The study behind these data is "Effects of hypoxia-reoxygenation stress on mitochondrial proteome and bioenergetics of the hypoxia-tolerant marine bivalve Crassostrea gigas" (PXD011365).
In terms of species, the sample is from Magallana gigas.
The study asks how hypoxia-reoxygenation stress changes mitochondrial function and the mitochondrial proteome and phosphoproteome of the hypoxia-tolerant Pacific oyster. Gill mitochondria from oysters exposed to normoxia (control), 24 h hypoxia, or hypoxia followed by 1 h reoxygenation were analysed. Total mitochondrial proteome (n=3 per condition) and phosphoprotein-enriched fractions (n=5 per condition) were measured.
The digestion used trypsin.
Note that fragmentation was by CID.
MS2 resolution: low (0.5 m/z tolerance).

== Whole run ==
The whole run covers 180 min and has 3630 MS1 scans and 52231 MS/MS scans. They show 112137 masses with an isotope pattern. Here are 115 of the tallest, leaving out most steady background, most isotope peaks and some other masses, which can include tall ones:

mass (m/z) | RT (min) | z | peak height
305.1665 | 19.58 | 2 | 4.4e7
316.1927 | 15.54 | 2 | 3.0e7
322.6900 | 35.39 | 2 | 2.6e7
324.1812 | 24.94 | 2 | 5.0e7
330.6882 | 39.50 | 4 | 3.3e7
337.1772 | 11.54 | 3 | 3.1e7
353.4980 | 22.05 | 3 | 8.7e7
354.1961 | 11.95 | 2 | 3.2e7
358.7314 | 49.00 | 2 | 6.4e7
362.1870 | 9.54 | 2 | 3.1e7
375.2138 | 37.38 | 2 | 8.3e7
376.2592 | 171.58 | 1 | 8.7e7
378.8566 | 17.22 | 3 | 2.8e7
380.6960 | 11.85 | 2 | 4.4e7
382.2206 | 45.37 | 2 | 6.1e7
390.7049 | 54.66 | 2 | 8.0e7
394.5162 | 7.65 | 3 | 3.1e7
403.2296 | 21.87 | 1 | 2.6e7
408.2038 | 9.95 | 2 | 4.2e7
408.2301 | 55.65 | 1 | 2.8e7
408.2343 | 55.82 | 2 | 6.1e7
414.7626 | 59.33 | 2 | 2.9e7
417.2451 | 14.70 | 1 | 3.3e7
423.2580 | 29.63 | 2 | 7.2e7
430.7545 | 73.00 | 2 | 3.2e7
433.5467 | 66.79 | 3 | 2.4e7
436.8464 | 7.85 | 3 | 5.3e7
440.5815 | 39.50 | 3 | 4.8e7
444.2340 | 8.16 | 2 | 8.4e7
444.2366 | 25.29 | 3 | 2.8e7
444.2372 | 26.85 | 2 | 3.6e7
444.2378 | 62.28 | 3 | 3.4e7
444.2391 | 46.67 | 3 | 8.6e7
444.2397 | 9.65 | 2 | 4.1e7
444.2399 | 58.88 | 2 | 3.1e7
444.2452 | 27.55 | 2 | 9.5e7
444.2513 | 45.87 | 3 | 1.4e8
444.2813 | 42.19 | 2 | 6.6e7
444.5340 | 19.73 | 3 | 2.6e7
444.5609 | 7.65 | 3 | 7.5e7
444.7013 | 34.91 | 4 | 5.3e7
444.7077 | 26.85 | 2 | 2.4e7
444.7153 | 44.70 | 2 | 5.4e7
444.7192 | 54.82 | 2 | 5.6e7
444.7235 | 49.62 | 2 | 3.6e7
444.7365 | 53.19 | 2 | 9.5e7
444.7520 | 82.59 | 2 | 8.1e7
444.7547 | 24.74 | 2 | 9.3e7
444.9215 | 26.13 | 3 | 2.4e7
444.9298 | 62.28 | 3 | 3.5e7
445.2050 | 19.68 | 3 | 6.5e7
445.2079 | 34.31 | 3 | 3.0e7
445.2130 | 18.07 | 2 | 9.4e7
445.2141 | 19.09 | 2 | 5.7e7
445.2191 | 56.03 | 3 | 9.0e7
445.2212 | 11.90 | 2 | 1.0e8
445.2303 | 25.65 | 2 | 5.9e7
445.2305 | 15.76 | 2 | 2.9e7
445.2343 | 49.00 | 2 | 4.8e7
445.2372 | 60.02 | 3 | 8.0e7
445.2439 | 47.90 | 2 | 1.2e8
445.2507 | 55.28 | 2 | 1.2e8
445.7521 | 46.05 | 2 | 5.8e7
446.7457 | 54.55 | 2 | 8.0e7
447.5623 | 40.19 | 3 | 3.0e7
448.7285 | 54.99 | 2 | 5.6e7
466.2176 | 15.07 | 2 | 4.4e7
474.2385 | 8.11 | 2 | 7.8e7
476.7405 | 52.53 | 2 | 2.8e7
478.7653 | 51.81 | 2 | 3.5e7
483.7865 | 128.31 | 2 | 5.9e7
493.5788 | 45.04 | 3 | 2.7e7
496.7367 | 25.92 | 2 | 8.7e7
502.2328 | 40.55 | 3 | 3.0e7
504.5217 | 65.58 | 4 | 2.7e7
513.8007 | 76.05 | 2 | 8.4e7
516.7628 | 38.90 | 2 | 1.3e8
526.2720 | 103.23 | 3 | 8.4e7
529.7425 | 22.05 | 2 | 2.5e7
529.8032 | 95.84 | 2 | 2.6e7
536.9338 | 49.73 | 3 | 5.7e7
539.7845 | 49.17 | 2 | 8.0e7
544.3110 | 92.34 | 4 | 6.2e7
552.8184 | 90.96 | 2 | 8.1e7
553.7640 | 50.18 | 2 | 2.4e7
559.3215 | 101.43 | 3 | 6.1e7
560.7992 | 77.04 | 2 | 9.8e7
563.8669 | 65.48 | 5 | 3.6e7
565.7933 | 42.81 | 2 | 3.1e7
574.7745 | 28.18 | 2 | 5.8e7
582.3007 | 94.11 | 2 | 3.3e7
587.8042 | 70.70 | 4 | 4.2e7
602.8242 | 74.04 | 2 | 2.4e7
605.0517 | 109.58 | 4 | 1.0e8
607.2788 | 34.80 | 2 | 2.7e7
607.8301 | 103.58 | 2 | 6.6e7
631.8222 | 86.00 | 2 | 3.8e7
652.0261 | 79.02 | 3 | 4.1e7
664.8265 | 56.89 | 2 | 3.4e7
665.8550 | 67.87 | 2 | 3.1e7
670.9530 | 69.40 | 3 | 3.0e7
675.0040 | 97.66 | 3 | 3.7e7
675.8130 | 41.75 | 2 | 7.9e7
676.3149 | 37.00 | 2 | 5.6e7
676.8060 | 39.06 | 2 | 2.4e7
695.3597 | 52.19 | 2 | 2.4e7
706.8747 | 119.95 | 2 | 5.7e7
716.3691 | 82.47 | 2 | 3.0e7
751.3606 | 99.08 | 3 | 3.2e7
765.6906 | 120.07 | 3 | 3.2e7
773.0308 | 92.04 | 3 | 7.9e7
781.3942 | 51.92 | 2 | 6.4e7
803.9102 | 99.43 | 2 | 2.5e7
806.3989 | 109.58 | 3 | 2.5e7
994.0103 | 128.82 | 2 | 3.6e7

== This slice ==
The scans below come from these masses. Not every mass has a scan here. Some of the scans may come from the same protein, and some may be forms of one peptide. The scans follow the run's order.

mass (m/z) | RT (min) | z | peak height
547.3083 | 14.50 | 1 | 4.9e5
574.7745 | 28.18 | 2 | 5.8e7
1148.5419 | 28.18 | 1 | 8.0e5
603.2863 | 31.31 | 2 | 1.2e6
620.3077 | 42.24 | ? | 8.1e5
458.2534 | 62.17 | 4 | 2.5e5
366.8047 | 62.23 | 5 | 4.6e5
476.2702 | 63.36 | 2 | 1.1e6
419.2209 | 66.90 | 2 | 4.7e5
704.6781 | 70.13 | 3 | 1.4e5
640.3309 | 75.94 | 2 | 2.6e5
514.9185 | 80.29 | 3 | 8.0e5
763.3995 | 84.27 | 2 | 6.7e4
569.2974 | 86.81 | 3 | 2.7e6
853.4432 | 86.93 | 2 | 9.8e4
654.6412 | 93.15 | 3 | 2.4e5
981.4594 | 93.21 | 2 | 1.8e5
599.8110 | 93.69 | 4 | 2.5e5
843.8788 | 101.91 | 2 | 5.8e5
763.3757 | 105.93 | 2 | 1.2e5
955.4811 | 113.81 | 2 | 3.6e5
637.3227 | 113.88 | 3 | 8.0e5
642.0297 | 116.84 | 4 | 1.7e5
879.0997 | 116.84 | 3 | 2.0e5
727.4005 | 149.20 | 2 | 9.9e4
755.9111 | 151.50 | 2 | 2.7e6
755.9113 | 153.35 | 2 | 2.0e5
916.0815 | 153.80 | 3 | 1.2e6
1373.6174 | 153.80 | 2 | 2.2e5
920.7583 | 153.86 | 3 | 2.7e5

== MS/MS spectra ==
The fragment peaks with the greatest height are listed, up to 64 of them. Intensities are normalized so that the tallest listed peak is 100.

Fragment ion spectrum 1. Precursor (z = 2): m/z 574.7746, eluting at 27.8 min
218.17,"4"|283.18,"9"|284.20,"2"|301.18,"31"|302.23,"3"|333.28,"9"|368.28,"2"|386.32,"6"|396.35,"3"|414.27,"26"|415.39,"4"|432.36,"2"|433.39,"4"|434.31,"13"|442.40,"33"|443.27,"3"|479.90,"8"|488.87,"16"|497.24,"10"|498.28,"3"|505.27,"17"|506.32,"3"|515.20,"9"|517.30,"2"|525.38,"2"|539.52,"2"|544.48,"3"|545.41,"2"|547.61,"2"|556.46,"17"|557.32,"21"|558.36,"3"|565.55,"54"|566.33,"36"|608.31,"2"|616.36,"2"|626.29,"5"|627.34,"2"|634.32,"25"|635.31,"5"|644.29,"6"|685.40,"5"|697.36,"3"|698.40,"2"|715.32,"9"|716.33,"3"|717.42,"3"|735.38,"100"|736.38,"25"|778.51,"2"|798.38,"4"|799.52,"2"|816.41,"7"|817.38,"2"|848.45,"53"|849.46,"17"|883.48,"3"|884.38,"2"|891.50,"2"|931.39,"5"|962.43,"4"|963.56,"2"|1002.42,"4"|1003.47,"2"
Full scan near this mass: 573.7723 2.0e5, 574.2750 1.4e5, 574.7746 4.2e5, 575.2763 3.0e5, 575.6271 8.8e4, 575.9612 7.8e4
Assignments: 218.17 y2; 333.28 y3; 434.31 y4; 505.27 y5; 634.32 y6; 735.38 y7; 848.45 y8; 488.87 y9++; 517.30 y10++; 301.18 b3; 414.27 b4; 515.20 b5; 644.29 b6; 715.32 b7; 816.41 b8; 931.39 b9; 1002.42 b10; 717.42 y7-H2O; 479.90 y9-H2O++; 283.18 b3-H2O; 396.35 b4-H2O; 497.24 b5-H2O; 626.29 b6-H2O; 697.36 b7-H2O; 798.38 b8-H2O; 386.32 a4; 565.55 prec-H2O++; 415.39 b4 M+1; 506.32 y5 M+1; 635.31 y6 M+1; 716.33 b7 M+1; 736.38 y7 M+1; 799.52 b8-H2O M+1; 817.38 b8 M+1; 849.46 y8 M+1; 1003.47 b10 M+1
Possible identities:
1. DGQITEATDAK (99%)

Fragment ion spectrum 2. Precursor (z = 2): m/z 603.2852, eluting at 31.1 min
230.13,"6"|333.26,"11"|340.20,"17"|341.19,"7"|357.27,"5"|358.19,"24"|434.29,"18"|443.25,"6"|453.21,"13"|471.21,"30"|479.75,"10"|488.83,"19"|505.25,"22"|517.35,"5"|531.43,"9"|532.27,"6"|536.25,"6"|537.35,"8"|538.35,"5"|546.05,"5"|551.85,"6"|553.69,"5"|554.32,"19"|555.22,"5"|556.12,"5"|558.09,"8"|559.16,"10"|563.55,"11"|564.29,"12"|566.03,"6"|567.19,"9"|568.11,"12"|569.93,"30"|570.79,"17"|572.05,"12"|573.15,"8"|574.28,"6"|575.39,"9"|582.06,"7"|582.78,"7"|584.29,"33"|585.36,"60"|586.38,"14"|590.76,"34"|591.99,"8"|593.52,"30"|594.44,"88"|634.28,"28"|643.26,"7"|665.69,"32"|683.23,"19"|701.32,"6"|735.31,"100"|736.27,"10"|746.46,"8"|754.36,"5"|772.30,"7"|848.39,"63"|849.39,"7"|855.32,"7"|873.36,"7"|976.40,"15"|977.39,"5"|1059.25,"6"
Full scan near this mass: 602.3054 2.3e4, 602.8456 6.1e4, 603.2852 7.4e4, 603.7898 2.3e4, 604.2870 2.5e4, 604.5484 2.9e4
Relative to scan 1, the neutral mass is about 57.02 Da heavier. Recurring here: scan 1's y3, y4, y5, y6, y7, y8, y9++ and y10++. Shifted by that mass: scan 1's b3 to 358.19, b4 to 471.21, b6 to 701.32, b7 to 772.30, b8 to 873.36.
Assignments: 333.26 y3; 434.29 y4; 505.25 y5; 634.28 y6; 735.31 y7; 848.39 y8; 976.40 y9; 488.83 y9++; 517.35 y10++; 230.13 b2; 358.19 b3; 471.21 b4; 701.32 b6; 772.30 b7; 873.36 b8; 479.75 y9-H2O++; 340.20 b3-H2O; 453.21 b4-H2O; 554.32 b5-H2O; 683.23 b6-H2O; 754.36 b7-H2O; 855.32 b8-H2O; 443.25 a4; 594.44 prec-H2O++; 736.27 y7 M+1; 849.39 y8 M+1; 977.39 y9 M+1
Possible identities:
1. (cam)-DGQITEATDAK (55%)
2. D(cam)GQITEATDAK (15%)
Localization is not certain.

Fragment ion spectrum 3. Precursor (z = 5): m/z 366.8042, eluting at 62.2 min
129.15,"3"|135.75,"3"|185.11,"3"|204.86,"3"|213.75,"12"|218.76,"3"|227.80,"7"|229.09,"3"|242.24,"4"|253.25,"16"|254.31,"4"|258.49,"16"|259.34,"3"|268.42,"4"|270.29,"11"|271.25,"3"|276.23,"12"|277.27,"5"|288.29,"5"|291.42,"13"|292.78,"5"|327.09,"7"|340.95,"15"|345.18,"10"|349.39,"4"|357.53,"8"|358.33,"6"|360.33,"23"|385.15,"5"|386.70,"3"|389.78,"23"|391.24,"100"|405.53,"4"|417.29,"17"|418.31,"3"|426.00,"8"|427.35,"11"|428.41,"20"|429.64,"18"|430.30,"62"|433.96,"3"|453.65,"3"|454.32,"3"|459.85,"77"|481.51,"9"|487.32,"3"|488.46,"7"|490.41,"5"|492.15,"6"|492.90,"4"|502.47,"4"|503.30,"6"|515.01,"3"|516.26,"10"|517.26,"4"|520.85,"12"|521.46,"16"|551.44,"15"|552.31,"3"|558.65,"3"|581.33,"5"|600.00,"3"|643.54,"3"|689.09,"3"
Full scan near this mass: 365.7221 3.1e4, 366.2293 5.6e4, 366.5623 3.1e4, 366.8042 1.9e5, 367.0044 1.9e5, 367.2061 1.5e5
Assignments: 276.23 y2; 391.24 y3; 427.35 y10+++; 459.85 y11+++; 270.29 b2; 454.32 b4; 551.44 b5; 481.51 y8-H2O++; 253.25 b2-NH3; 417.29 b7-H2O++; 242.24 a2; 552.31 b5 M+1
Possible identities:
1. IRPSPYHLSFLKDEK (99%)

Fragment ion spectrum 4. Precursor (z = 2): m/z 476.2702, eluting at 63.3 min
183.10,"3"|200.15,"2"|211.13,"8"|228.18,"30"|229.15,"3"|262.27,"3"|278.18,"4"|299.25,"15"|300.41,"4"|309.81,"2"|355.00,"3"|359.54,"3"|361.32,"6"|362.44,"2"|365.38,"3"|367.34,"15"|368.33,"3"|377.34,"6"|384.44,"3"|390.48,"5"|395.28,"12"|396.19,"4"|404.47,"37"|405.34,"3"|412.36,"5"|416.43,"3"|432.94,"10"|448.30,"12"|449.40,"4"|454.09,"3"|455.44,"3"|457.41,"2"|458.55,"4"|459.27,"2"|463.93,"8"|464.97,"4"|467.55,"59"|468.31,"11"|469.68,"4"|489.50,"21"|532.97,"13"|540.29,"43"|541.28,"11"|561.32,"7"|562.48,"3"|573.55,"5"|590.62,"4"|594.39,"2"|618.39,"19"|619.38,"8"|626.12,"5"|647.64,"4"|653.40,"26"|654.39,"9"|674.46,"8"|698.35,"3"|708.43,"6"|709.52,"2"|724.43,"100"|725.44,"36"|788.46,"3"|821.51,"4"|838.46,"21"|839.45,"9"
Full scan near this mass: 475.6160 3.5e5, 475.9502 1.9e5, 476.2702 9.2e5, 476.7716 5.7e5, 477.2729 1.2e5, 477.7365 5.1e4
Assignments: 278.18 y2; 377.34 y3; 540.29 y4; 653.40 y5; 724.43 y6; 838.46 y7; 228.18 b2; 299.25 b3; 412.36 b4; 674.46 b6; 821.51 y7-NH3; 211.13 b2-NH3; 395.28 b4-NH3; 788.46 b7-NH3; 200.15 a2; 467.55 prec-H2O++; 396.19 b4-NH3 M+1; 541.28 y4 M+1; 654.39 y5 M+1; 725.44 y6 M+1; 839.45 y7 M+1
Possible identities:
1. INAIYVMK (99%)

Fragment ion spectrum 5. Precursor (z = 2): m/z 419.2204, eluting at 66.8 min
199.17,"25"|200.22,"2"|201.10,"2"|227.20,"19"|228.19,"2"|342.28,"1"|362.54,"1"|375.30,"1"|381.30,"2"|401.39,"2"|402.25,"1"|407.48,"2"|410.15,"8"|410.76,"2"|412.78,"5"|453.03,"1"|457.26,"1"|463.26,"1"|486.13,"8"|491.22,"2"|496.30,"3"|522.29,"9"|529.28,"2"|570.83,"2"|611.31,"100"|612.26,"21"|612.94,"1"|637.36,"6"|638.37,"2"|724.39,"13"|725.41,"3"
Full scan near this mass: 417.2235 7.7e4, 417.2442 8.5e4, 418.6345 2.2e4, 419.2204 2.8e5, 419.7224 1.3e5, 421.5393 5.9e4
Assignments: 381.30 y3; 496.30 y4; 611.31 y5; 724.39 y6; 227.20 b2; 199.17 a2; 410.15 prec-H2O++; 612.26 y5 M+1; 725.41 y6 M+1
Possible identities:
1. LLDDFSK (75%)

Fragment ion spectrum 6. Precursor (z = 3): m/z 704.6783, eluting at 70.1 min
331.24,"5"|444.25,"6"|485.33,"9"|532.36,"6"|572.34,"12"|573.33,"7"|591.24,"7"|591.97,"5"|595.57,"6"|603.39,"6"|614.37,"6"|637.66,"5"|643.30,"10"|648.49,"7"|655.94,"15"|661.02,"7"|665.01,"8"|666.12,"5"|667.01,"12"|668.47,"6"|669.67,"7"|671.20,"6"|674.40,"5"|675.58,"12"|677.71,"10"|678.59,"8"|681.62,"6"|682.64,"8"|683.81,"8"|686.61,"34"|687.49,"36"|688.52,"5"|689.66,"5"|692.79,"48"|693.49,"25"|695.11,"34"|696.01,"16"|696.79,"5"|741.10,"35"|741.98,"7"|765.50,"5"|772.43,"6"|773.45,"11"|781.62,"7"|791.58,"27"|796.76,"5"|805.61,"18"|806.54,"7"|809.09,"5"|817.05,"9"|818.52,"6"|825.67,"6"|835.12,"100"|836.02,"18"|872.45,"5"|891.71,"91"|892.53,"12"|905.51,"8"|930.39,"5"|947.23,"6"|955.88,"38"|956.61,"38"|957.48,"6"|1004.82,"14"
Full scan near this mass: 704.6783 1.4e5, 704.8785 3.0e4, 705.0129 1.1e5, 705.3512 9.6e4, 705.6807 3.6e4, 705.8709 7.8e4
Assignments: 655.94 y12++; 741.10 y14++; 791.58 y15++; 835.12 y16++; 891.71 y17++; 955.88 y18++; 667.01 y19+++; 331.24 b3; 444.25 b4; 614.37 b6-H2O
Possible identities:
1. NSELSTGIEVEDHNGNVIGK (90%)

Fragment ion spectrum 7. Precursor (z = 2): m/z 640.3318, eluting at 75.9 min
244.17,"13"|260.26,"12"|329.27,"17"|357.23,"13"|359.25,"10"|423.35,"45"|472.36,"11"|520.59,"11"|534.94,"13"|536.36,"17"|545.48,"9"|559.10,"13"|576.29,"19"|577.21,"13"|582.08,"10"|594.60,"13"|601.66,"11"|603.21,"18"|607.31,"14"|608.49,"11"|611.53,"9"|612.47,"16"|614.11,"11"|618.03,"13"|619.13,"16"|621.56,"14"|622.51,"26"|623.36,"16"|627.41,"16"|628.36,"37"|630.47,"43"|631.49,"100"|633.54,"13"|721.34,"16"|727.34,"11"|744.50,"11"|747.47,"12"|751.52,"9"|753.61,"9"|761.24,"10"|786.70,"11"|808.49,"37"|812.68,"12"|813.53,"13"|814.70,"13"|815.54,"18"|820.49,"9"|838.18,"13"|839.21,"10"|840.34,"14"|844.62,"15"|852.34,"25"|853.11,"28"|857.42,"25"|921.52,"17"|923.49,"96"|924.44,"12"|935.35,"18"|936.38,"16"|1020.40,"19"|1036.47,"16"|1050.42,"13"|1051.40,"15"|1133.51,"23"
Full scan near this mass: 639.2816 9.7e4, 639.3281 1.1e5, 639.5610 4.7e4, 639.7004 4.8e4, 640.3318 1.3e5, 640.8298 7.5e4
Assignments: 260.26 y2; 423.35 y3; 536.36 y4; 607.31 y5; 721.34 y6; 808.49 y7; 923.49 y8; 1036.47 y9; 576.29 y10++; 244.17 b3; 357.23 b4; 472.36 b5; 857.42 b9; 1020.40 b10; 1133.51 b11; 727.34 b8-NH3; 840.34 b9-NH3; 329.27 a4; 631.49 prec-H2O++; 924.44 y8 M+1
Possible identities:
1. GADIDSNALYIK (99%)

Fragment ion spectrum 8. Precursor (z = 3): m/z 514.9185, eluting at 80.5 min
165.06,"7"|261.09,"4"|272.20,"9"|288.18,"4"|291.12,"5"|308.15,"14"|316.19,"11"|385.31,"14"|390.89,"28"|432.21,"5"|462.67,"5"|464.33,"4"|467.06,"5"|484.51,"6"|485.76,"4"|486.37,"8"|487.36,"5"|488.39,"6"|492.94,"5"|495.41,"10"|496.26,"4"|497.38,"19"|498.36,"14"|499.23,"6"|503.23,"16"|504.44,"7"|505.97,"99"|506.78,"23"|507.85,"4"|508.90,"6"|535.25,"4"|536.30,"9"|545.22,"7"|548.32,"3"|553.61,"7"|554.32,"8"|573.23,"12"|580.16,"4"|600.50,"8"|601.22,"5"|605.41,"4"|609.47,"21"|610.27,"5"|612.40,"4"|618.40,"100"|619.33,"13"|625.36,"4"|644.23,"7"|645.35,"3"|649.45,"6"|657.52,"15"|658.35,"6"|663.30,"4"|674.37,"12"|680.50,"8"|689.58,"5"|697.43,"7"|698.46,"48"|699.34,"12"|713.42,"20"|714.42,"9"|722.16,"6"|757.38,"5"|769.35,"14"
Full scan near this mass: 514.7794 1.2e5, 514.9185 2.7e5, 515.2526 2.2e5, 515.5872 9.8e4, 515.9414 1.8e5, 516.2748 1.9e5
Assignments: 486.37 y4; 573.23 y5; 674.37 y6; 618.40 y10++; 698.46 y11++; 308.15 b2; 536.30 b4; 495.41 y8-H2O++; 609.47 y10-H2O++
Possible identities:
1. FC(cam)EVWFTSPNKK (99%)

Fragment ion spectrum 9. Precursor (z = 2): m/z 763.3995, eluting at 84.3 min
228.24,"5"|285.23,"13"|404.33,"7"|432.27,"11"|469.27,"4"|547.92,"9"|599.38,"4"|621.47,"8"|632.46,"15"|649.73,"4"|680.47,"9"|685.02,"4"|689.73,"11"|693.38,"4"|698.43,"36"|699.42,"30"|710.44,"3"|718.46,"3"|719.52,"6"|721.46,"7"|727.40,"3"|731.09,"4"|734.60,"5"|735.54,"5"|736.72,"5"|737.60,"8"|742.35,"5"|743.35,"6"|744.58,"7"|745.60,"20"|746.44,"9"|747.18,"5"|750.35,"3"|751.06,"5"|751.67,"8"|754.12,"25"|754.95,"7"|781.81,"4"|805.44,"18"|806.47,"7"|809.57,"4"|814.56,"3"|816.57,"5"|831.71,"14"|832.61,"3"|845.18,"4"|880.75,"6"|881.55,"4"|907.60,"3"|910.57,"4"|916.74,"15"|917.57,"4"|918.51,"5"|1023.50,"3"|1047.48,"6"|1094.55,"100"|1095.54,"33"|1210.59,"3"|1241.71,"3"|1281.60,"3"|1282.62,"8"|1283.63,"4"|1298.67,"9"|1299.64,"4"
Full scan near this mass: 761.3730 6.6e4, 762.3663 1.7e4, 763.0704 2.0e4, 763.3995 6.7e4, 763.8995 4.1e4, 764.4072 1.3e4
Assignments: 680.47 y6; 809.57 y7; 910.57 y8; 1094.55 y10; 547.92 y10++; 1241.71 y11; 621.47 y11++; 1298.67 y12; 228.24 b2; 285.23 b3; 432.27 b4; 1282.62 b12; 1281.60 y12-NH3; 599.38 b6-NH3; 404.33 a4; 754.12 prec-H2O++; 1095.54 y10 M+1; 1283.63 b12 M+1; 1299.64 y12 M+1
Possible identities:
1. NLGFPSTEPEPIPK (99%)

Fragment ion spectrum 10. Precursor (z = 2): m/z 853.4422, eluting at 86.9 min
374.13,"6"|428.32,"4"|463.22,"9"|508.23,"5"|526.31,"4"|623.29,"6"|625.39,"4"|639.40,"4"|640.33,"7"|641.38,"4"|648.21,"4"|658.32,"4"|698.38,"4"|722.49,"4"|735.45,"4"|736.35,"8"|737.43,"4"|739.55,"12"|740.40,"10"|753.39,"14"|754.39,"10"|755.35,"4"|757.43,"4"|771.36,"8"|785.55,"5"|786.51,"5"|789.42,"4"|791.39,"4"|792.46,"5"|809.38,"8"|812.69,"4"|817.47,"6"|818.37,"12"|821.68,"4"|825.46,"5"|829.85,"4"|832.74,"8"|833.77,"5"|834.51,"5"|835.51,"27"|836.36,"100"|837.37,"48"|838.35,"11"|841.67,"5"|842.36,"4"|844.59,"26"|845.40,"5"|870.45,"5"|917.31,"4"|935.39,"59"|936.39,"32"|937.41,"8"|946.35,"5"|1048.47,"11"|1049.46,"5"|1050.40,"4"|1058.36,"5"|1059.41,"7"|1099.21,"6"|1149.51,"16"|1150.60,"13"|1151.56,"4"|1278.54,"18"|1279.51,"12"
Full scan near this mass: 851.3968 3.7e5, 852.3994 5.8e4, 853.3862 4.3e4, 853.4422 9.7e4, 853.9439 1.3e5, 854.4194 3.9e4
Assignments: 836.36 y6; 935.39 y7; 1048.47 y8; 1149.51 y9; 1278.54 y10; 428.32 b4; 658.32 b6; 771.36 b7; 870.45 b8; 818.37 y6-H2O; 917.31 y7-H2O; 640.33 b6-H2O; 753.39 b7-H2O; 844.59 prec-H2O++; 837.37 y6 M+1; 936.39 y7 M+1; 1049.46 y8 M+1; 1150.60 y9 M+1; 1279.51 y10 M+1
Possible identities:
1. LNSIETIVPYEYHK (90%)

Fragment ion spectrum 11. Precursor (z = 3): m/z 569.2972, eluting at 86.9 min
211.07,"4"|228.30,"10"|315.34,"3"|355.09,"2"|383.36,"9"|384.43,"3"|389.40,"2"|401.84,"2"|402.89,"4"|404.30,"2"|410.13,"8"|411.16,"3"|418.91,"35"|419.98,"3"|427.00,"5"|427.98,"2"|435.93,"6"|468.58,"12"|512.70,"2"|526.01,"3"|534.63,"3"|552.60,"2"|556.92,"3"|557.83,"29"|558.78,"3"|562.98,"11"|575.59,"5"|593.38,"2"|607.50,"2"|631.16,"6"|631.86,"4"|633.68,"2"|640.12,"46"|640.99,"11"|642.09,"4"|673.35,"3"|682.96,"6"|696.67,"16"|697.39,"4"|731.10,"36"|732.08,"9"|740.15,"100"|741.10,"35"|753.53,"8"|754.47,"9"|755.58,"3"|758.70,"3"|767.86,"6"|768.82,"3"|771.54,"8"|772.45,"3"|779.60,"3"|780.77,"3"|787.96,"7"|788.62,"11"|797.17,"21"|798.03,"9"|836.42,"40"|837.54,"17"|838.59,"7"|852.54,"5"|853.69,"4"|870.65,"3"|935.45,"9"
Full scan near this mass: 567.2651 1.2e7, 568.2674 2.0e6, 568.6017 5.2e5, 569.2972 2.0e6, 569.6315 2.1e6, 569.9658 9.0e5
Same neutral mass as scan 10, in a different charge state and at about the same time. Shared peaks include scan 10's b8, y6 and y7.
Assignments: 836.42 y6; 418.91 y6++; 935.45 y7; 468.58 y7++; 575.59 y9++; 640.12 y10++; 696.67 y11++; 740.15 y12++; 797.17 y13++; 228.30 b2; 315.34 b3; 870.65 b8; 731.10 y12-H2O++; 753.53 b7-H2O; 754.47 b7-NH3; 755.58 b7-NH3 M+1; 837.54 y6 M+1
Possible identities:
1. LNSIETIVPYEYHK (99%)

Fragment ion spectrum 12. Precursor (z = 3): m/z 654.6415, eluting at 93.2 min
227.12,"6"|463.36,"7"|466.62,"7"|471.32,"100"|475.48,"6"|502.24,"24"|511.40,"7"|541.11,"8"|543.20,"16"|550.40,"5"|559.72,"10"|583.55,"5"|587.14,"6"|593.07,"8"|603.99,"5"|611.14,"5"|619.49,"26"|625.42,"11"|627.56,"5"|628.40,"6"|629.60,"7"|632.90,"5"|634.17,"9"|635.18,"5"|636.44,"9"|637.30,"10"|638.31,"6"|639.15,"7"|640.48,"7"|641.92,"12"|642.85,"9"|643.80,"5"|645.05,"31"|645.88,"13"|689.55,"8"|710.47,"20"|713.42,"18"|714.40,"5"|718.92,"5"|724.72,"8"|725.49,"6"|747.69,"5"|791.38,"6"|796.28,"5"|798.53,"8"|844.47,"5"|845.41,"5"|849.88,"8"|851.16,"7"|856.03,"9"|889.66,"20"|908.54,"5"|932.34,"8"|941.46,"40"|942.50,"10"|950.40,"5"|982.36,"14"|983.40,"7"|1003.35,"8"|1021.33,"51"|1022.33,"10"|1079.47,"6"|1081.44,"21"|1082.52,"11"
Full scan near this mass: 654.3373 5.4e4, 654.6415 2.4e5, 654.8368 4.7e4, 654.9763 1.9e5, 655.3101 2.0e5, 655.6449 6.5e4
Assignments: 543.20 y5; 713.42 y7; 844.47 y8; 941.46 y9; 471.32 y9++; 550.40 y11++; 950.40 b9; 1021.33 b10; 559.72 b11++; 625.42 b12++; 710.47 b14++; 908.54 b18++; 932.34 b9-H2O; 1003.35 b10-H2O; 502.24 b10-H2O++; 645.05 b13-H2O++; 849.88 b17-H2O++; 714.40 y7 M+1; 942.50 y9 M+1; 1022.33 b10 M+1
Possible identities:
1. GPFTC(cam)GDQSAPMGIPAEVK (90%)

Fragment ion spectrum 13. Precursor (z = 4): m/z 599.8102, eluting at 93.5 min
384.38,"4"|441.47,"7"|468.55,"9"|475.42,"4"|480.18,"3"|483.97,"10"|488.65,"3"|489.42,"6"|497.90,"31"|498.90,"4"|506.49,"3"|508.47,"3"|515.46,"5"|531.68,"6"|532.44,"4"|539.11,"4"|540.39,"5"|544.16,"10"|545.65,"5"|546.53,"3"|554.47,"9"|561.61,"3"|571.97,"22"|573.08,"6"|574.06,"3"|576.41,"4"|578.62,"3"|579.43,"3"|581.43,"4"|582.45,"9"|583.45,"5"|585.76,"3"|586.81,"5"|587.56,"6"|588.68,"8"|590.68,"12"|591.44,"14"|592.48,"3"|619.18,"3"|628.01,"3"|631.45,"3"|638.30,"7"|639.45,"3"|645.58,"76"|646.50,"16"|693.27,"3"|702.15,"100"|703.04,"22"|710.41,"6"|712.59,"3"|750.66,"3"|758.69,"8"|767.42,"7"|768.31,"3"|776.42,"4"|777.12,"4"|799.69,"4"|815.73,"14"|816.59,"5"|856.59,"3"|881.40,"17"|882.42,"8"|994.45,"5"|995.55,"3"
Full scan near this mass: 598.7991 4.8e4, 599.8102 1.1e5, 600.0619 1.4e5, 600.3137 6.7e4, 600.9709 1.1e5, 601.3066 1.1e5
Assignments: 776.42 y6; 571.97 y9++; 645.58 y10++; 702.15 y11++; 468.55 y11+++; 758.69 y12++; 815.73 y13++; 544.16 y13+++; 539.11 b5; 638.30 b6; 767.42 b7; 881.40 b8; 994.45 b9; 497.90 b9++; 554.47 b10++; 639.45 b6 M+1; 768.31 b7 M+1; 882.42 b8 M+1; 995.55 b9 M+1
Possible identities:
1. NHATDVENILFLRPEQEKDK (99%)

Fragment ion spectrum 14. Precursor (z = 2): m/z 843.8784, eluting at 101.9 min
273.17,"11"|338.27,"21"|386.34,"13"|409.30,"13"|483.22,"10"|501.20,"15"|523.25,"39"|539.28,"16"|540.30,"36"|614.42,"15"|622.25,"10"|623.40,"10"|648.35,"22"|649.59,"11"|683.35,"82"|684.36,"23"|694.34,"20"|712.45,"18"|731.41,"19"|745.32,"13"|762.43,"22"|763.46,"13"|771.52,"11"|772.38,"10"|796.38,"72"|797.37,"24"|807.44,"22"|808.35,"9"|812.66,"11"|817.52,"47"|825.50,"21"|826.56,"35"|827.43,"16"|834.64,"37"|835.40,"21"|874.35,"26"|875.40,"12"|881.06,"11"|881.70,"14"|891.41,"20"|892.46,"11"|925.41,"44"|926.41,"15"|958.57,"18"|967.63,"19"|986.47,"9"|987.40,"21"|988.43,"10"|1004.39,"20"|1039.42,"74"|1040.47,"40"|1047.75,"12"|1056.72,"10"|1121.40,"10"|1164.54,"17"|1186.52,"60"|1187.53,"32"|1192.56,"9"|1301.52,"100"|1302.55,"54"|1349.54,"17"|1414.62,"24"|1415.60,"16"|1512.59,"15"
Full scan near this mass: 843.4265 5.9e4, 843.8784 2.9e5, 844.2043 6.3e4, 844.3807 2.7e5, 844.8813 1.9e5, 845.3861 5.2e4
Assignments: none
Possible identities: none found

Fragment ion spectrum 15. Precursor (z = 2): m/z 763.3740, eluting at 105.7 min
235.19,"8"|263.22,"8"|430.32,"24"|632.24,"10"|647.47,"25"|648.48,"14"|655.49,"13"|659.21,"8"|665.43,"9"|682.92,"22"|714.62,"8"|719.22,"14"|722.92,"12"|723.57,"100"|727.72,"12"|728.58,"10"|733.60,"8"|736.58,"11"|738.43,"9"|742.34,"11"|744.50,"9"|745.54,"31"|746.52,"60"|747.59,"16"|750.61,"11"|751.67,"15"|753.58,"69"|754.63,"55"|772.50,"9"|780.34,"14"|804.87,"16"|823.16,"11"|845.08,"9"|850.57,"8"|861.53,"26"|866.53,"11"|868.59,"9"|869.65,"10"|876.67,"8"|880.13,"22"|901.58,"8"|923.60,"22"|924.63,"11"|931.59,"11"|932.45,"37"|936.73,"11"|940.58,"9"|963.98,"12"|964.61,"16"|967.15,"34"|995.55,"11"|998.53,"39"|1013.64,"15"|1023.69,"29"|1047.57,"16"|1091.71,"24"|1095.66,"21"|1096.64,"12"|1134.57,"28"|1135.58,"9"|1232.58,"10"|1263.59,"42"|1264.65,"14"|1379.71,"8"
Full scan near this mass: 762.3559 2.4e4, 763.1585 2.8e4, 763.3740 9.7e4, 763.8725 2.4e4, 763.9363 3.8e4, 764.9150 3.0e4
Assignments: 746.52 y6; 861.53 y7; 932.45 y8; 1047.57 y9; 1134.57 y10; 1263.59 y11; 263.22 b2; 665.43 b6; 780.34 b7; 1232.58 b11; 1379.71 b12; 235.19 a2; 747.59 y6 M+1; 1135.58 y10 M+1; 1264.65 y11 M+1
Possible identities:
1. YVESDADPELLFK (99%)

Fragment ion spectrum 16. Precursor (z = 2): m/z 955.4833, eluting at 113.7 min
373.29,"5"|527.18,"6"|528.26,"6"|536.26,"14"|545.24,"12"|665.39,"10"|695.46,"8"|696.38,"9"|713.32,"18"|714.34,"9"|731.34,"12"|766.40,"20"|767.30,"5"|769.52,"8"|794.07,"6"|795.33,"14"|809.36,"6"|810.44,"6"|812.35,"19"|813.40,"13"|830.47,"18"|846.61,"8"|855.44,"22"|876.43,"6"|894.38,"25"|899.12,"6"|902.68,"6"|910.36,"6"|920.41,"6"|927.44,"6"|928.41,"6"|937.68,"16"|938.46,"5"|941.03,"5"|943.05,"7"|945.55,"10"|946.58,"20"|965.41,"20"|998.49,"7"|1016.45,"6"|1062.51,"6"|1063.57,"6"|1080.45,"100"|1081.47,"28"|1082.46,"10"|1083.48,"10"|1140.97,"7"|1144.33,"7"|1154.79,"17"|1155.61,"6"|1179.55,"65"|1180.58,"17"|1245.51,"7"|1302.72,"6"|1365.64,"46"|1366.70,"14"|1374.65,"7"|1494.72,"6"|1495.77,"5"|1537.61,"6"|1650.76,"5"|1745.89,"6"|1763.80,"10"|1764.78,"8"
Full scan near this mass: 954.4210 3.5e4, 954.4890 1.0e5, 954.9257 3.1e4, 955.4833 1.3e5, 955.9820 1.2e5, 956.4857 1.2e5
Assignments: 373.29 y3; 536.26 y4; 665.39 y5; 766.40 y6; 894.38 y7; 965.41 y8; 1080.45 y9; 1179.55 y10; 1365.64 y11; 1494.72 y12; 855.44 y14++; 545.24 b5; 731.34 b6; 830.47 b7; 945.55 b8; 1016.45 b9; 1144.33 b10; 1245.51 b11; 1374.65 b12; 1537.61 b13; 1650.76 b14; 1763.80 b15; 876.43 y7-H2O; 1062.51 y9-H2O; 527.18 b5-H2O; 713.32 b6-H2O; 812.35 b7-H2O; 927.44 b8-H2O; 998.49 b9-H2O; 1745.89 b15-H2O; 946.58 prec-H2O++; 767.30 y6 M+1; 1081.47 y9 M+1; 1180.58 y10 M+1; 1366.70 y11 M+1; 1495.77 y12 M+1; 1764.78 b15 M+1
Possible identities:
1. TVTNEWVDAQTEYLIK (99%)

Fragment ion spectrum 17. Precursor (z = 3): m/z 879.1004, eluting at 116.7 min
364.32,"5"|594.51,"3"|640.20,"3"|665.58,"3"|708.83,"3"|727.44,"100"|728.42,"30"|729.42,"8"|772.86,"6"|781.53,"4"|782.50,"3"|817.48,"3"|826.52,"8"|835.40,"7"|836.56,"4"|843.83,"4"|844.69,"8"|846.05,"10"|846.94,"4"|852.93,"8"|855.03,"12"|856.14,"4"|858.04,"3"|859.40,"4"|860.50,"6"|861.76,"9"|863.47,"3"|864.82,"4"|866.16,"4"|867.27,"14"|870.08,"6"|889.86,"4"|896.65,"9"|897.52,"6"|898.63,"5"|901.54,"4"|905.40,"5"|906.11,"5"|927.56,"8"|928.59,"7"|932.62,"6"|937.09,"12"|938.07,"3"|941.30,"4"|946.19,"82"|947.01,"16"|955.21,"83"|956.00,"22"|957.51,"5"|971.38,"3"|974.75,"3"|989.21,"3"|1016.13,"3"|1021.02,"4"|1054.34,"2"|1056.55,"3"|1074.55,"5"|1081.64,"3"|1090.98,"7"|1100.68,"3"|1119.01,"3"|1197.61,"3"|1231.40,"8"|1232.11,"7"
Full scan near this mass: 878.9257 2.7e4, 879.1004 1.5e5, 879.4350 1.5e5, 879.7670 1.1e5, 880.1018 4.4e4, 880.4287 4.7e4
Assignments: 727.44 y6; 826.52 y7; 927.56 y8; 1074.55 y9; 957.51 y16++; 835.40 b8; 932.62 b9; 781.53 b14++; 855.03 b15++; 955.21 b17++; 817.48 b8-H2O; 846.05 b15-H2O++; 896.65 b16-H2O++; 946.19 b17-H2O++; 728.42 y6 M+1; 836.56 b8 M+1
Possible identities:
1. EIVGHGEIPYYTDSFTVPC(pam)PAIR (35%)

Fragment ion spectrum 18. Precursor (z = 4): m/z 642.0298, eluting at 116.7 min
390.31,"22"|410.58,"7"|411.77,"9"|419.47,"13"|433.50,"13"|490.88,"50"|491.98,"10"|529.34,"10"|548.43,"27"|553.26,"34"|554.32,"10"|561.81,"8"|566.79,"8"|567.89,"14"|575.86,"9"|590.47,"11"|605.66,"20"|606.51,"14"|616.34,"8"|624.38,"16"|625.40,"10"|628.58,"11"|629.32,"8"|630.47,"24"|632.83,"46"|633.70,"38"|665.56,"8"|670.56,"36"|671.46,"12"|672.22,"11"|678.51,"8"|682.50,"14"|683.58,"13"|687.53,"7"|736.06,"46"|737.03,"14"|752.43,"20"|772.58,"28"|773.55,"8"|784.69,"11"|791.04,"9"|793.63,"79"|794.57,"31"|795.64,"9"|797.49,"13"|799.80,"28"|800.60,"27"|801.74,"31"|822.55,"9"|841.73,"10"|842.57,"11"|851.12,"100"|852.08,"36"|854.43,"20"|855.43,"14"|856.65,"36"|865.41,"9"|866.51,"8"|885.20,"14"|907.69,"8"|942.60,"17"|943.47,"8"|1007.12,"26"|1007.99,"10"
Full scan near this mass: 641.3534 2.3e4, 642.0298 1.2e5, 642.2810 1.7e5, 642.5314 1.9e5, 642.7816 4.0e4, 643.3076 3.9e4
Assignments: 390.31 y3; 553.26 y4; 682.50 y5; 797.49 y6; 854.43 y7; 670.56 y11++; 736.06 y12++; 793.63 y13++; 851.12 y14++; 907.69 y15++; 801.74 y20+++; 752.43 b6; 865.41 b7; 433.50 b7++; 490.88 b8++; 548.43 b9++; 678.51 b11++; 799.80 b13++; 856.65 b14++; 885.20 b15++; 942.60 b16++; 1007.12 b17++; 554.32 y4 M+1; 855.43 y7 M+1
Possible identities:
1. YSKEEDLDDMEKDLGDEYGWK (99%)

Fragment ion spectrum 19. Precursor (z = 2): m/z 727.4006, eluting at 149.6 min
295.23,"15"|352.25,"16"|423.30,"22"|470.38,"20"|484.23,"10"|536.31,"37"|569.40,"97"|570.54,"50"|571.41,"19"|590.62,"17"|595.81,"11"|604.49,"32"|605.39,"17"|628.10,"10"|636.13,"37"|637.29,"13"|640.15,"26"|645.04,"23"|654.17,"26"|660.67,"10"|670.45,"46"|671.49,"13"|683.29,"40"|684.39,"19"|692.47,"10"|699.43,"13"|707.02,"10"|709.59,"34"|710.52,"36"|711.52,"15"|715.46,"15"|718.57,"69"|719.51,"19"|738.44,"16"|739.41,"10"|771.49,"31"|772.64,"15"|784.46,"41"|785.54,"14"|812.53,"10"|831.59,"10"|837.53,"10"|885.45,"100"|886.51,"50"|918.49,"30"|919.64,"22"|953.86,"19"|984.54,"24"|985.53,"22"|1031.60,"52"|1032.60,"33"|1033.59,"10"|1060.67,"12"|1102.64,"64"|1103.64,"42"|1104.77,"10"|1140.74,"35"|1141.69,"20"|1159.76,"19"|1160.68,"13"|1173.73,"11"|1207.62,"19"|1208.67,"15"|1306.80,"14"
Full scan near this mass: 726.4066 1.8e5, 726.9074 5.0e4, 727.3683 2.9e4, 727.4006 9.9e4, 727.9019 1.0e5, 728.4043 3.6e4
Assignments: 295.23 y2; 352.25 y3; 423.30 y4; 536.31 y5; 683.29 y6; 784.46 y7; 885.45 y8; 984.54 y9; 470.38 b4; 569.40 b5; 670.45 b6; 771.49 b7; 918.49 b8; 1031.60 b9; 1102.64 b10; 1159.76 b11; 1306.80 b12; 718.57 prec-H2O++; 671.49 b6 M+1; 684.39 y6 M+1; 772.64 b7 M+1; 785.54 y7 M+1; 886.51 y8 M+1; 919.64 b8 M+1; 1032.60 b9 M+1; 1103.64 b10 M+1; 1160.68 b11 M+1
Possible identities:
1. LKEVVTTFLAGFE (99%)

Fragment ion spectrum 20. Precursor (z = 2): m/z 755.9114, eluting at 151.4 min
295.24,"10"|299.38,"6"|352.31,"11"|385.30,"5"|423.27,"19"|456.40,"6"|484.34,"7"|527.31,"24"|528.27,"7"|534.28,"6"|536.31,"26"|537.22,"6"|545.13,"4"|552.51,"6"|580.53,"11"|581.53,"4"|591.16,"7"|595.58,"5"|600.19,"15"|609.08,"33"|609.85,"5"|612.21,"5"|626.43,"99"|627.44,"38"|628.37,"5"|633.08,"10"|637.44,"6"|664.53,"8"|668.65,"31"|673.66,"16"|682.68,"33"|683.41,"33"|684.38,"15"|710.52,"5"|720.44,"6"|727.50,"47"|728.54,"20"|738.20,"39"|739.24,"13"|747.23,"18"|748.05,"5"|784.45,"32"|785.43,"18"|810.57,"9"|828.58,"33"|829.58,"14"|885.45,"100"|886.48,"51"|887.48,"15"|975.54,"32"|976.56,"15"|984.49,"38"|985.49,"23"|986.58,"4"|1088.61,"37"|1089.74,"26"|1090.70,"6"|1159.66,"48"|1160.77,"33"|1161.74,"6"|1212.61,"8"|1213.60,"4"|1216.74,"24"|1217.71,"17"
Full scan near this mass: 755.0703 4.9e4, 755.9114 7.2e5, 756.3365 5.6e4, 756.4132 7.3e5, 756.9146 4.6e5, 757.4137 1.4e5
Relative to scan 19, this peptide measures about 57.02 Da heavier. The peaks in common include that scan's y2, y3, y4, y5, y6, y7, y8 and y9. Moved by the same mass: that scan's b4 to 527.31, b5 to 626.43, b6 to 727.50, b7 to 828.58, b8 to 975.54.
Assignments: 295.24 y2; 352.31 y3; 423.27 y4; 536.31 y5; 683.41 y6; 784.45 y7; 885.45 y8; 984.49 y9; 1212.61 y11; 299.38 b2; 527.31 b4; 626.43 b5; 727.50 b6; 828.58 b7; 975.54 b8; 1088.61 b9; 1159.66 b10; 580.53 b10++; 1216.74 b11; 609.08 b11++; 682.68 b12++; 710.52 b6-NH3; 810.57 b7-H2O; 747.23 prec-H2O++; 528.27 b4 M+1; 537.22 y5 M+1; 627.44 b5 M+1; 684.38 y6 M+1; 728.54 b6 M+1; 785.43 y7 M+1; 829.58 b7 M+1; 886.48 y8 M+1; 976.56 b8 M+1; 985.49 y9 M+1; 1089.74 b9 M+1; 1160.77 b10 M+1; 1213.60 y11 M+1; 1217.71 b11 M+1
Possible identities:
1. (cam)-LKEVVTTFLAGFE (70%)

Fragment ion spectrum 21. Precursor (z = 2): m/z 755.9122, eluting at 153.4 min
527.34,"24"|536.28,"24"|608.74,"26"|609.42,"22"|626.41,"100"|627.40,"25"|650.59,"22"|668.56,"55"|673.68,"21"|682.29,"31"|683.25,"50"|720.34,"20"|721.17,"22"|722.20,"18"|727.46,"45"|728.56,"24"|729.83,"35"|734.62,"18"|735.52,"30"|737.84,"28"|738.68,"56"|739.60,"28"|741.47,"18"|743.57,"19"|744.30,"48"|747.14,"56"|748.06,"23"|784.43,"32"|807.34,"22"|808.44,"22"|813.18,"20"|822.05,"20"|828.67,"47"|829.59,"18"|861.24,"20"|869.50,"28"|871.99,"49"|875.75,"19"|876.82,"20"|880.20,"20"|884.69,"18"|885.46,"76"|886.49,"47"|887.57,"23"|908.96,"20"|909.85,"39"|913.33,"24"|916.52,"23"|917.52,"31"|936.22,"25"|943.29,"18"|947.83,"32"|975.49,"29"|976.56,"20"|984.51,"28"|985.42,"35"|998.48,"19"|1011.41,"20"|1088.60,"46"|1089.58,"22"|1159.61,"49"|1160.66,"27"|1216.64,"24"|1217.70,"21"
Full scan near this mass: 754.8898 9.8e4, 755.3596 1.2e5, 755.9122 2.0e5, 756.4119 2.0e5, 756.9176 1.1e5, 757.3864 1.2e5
Compared with scan 19, this peptide measures about 57.02 Da heavier. Recurring here: that scan's y5, y6, y7, y8 and y9. Shifted by that mass: scan 19's b4 to 527.34, b5 to 626.41, b6 to 727.46, b8 to 975.49, b9 to 1088.60.
Assignments: 536.28 y5; 683.25 y6; 784.43 y7; 885.46 y8; 984.51 y9; 527.34 b4; 626.41 b5; 727.46 b6; 975.49 b8; 1088.60 b9; 1159.61 b10; 1216.64 b11; 609.42 b5-NH3; 747.14 prec-H2O++; 627.40 b5 M+1; 728.56 b6 M+1; 886.49 y8 M+1; 976.56 b8 M+1; 1089.58 b9 M+1; 1160.66 b10 M+1; 1217.70 b11 M+1
Possible identities:
1. (cam)-LKEVVTTFLAGFE (70%)

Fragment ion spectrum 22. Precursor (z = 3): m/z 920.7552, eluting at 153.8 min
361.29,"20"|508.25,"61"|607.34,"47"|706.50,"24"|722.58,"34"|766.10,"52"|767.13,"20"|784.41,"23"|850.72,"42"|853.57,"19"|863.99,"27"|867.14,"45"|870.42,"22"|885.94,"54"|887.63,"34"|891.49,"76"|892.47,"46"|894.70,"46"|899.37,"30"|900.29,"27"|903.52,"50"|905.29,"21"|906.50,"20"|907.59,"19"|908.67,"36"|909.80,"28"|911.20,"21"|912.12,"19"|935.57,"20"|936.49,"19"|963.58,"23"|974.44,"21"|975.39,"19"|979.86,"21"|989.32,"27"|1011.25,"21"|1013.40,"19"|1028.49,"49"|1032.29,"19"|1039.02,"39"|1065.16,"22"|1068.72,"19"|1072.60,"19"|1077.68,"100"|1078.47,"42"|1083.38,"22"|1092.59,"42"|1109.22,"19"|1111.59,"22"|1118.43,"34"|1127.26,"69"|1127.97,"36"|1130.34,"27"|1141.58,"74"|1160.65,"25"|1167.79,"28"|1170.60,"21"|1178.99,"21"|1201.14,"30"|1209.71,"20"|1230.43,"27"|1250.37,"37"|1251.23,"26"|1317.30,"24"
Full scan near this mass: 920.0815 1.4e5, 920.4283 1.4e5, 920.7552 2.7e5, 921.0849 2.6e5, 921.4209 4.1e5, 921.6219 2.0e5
Assignments: none
Possible identities: no confident match

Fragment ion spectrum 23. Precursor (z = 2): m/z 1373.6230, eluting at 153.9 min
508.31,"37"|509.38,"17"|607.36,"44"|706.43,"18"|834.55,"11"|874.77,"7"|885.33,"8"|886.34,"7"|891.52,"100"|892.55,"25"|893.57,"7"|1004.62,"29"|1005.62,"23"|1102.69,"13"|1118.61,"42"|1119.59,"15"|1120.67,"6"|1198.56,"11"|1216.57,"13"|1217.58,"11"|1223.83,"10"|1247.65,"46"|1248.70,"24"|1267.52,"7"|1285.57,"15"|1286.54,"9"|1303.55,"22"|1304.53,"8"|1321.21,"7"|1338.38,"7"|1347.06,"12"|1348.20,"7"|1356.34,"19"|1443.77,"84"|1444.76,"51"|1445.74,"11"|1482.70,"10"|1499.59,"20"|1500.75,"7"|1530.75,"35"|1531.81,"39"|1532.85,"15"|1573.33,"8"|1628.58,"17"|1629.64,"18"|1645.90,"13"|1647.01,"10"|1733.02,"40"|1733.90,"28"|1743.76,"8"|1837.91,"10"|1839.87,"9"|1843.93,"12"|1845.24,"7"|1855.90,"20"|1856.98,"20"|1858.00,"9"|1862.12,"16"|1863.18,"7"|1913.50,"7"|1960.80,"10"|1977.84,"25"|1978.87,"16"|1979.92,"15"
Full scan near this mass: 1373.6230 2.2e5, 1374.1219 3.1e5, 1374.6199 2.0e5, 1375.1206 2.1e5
Assignments: 508.31 y4; 607.36 y5; 706.43 y6; 834.55 y7; 891.52 y8; 1004.62 y9; 1118.61 y10; 1247.65 y11; 1443.77 y13; 1530.75 y14; 1645.90 y15; 1733.02 y16; 1862.12 y17; 885.33 b7; 1216.57 b10; 1303.55 b11; 1499.59 b13; 1628.58 b14; 1855.90 b16; 1843.93 y17-H2O; 1198.56 b10-H2O; 1285.57 b11-H2O; 509.38 y4 M+1; 892.55 y8 M+1; 1005.62 y9 M+1; 1119.59 y10 M+1; 1217.58 b10 M+1; 1248.70 y11 M+1; 1286.54 b11-H2O M+1; 1304.53 b11 M+1; 1444.76 y13 M+1; 1500.75 b13 M+1; 1531.81 y14 M+1; 1629.64 b14 M+1; 1647.01 y15 M+1; 1733.90 y16 M+1; 1856.98 b16 M+1; 1863.18 y17 M+1
Possible identities:
1. FDFC(cam)TVDESDSPVENLGQVVFGER (99%)

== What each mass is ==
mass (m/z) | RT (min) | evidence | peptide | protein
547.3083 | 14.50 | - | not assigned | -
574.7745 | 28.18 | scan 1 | DGQITEATDAK | ATP synthase subunit alpha (K1R6Z7)
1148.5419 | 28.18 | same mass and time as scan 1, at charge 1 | DGQITEATDAK | ATP synthase subunit alpha (K1R6Z7)
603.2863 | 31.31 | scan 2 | (cam)-DGQITEATDAK (uncertain) | ATP synthase subunit alpha (K1R6Z7), if the peptide is right
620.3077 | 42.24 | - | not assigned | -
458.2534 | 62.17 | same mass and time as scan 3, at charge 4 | IRPSPYHLSFLKDEK | Transmembrane 9 superfamily member (K1P7L5)
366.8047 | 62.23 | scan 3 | IRPSPYHLSFLKDEK | Transmembrane 9 superfamily member (K1P7L5)
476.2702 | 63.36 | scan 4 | INAIYVMK | Malectin domain-containing protein (A0A8W8KCS5)
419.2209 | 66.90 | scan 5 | LLDDFSK (uncertain) | Sidoreflexin (K1RJ31), if the peptide is right
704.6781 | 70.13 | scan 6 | NSELSTGIEVEDHNGNVIGK | Sidoreflexin (K1RJ31)
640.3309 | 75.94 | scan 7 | GADIDSNALYIK | Kyphoscoliosis peptidase (K1Q9Z3)
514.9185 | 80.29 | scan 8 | FC(cam)EVWFTSPNKK | Malectin domain-containing protein (A0A8W8KCS5)
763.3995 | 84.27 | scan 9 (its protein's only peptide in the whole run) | NLGFPSTEPEPIPK | Uncharacterized protein (A0A8W8JFU7) (rests on one peptide)
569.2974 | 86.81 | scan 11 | LNSIETIVPYEYHK | Transmembrane 9 superfamily member (K1P7L5)
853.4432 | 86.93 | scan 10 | LNSIETIVPYEYHK | Transmembrane 9 superfamily member (K1P7L5)
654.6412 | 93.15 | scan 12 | GPFTC(cam)GDQSAPMGIPAEVK | Transmembrane 9 superfamily member (K1P7L5)
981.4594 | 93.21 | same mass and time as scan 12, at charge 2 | GPFTC(cam)GDQSAPMGIPAEVK | Transmembrane 9 superfamily member (K1P7L5)
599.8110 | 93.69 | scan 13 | NHATDVENILFLRPEQEKDK | Eukaryotic peptide chain release factor subunit 1 (K1PX23)
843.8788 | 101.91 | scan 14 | not assigned | -
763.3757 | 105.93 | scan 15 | YVESDADPELLFK | PITH domain-containing protein (K1QGE0)
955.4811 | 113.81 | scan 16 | TVTNEWVDAQTEYLIK | Cytochrome c oxidase subunit 4 (A0A8W8JWL7)
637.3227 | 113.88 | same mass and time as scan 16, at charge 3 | TVTNEWVDAQTEYLIK | Cytochrome c oxidase subunit 4 (A0A8W8JWL7)
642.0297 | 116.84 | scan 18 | YSKEEDLDDMEKDLGDEYGWK | Transmembrane 9 superfamily member (K1PSA1)
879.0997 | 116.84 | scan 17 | EIVGHGEIPYYTDSFTVPC(pam)PAIR (only a guess) | Cytochrome c oxidase subunit 4 (A0A8W8JWL7), if the peptide is right
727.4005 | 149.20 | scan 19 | LKEVVTTFLAGFE | ATP synthase subunit alpha (K1R6Z7)
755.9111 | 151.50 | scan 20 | (cam)-LKEVVTTFLAGFE (uncertain) | ATP synthase subunit alpha (K1R6Z7), if the peptide is right
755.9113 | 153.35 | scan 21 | (cam)-LKEVVTTFLAGFE (uncertain) | ATP synthase subunit alpha (K1R6Z7), if the peptide is right
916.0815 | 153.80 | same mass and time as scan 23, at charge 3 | FDFC(cam)TVDESDSPVENLGQVVFGER | Transmembrane 9 superfamily member (K1P7L5)
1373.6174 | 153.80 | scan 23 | FDFC(cam)TVDESDSPVENLGQVVFGER | Transmembrane 9 superfamily member (K1P7L5)
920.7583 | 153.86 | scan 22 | not assigned | -

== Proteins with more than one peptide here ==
- Scans 1 and 19: 2 peptides of ATP synthase subunit alpha (CGI_10024501, K1R6Z7, Magallana gigas). These scans cover residues 530-553 of its 553 residues. Scans 2, 20 and 21 may belong here too.
- Scans 3, 10, 11, 12 and 23: 4 peptides of Transmembrane 9 superfamily member (CGI_10008014, K1P7L5, Magallana gigas). These scans cover residues 48-100 and 234-252 of its 652 residues.
- Scans 4 and 8: 2 peptides of Malectin domain-containing protein (A0A8W8KCS5, Magallana gigas). These scans cover residues 120-131 and 199-206 of its 283 residues.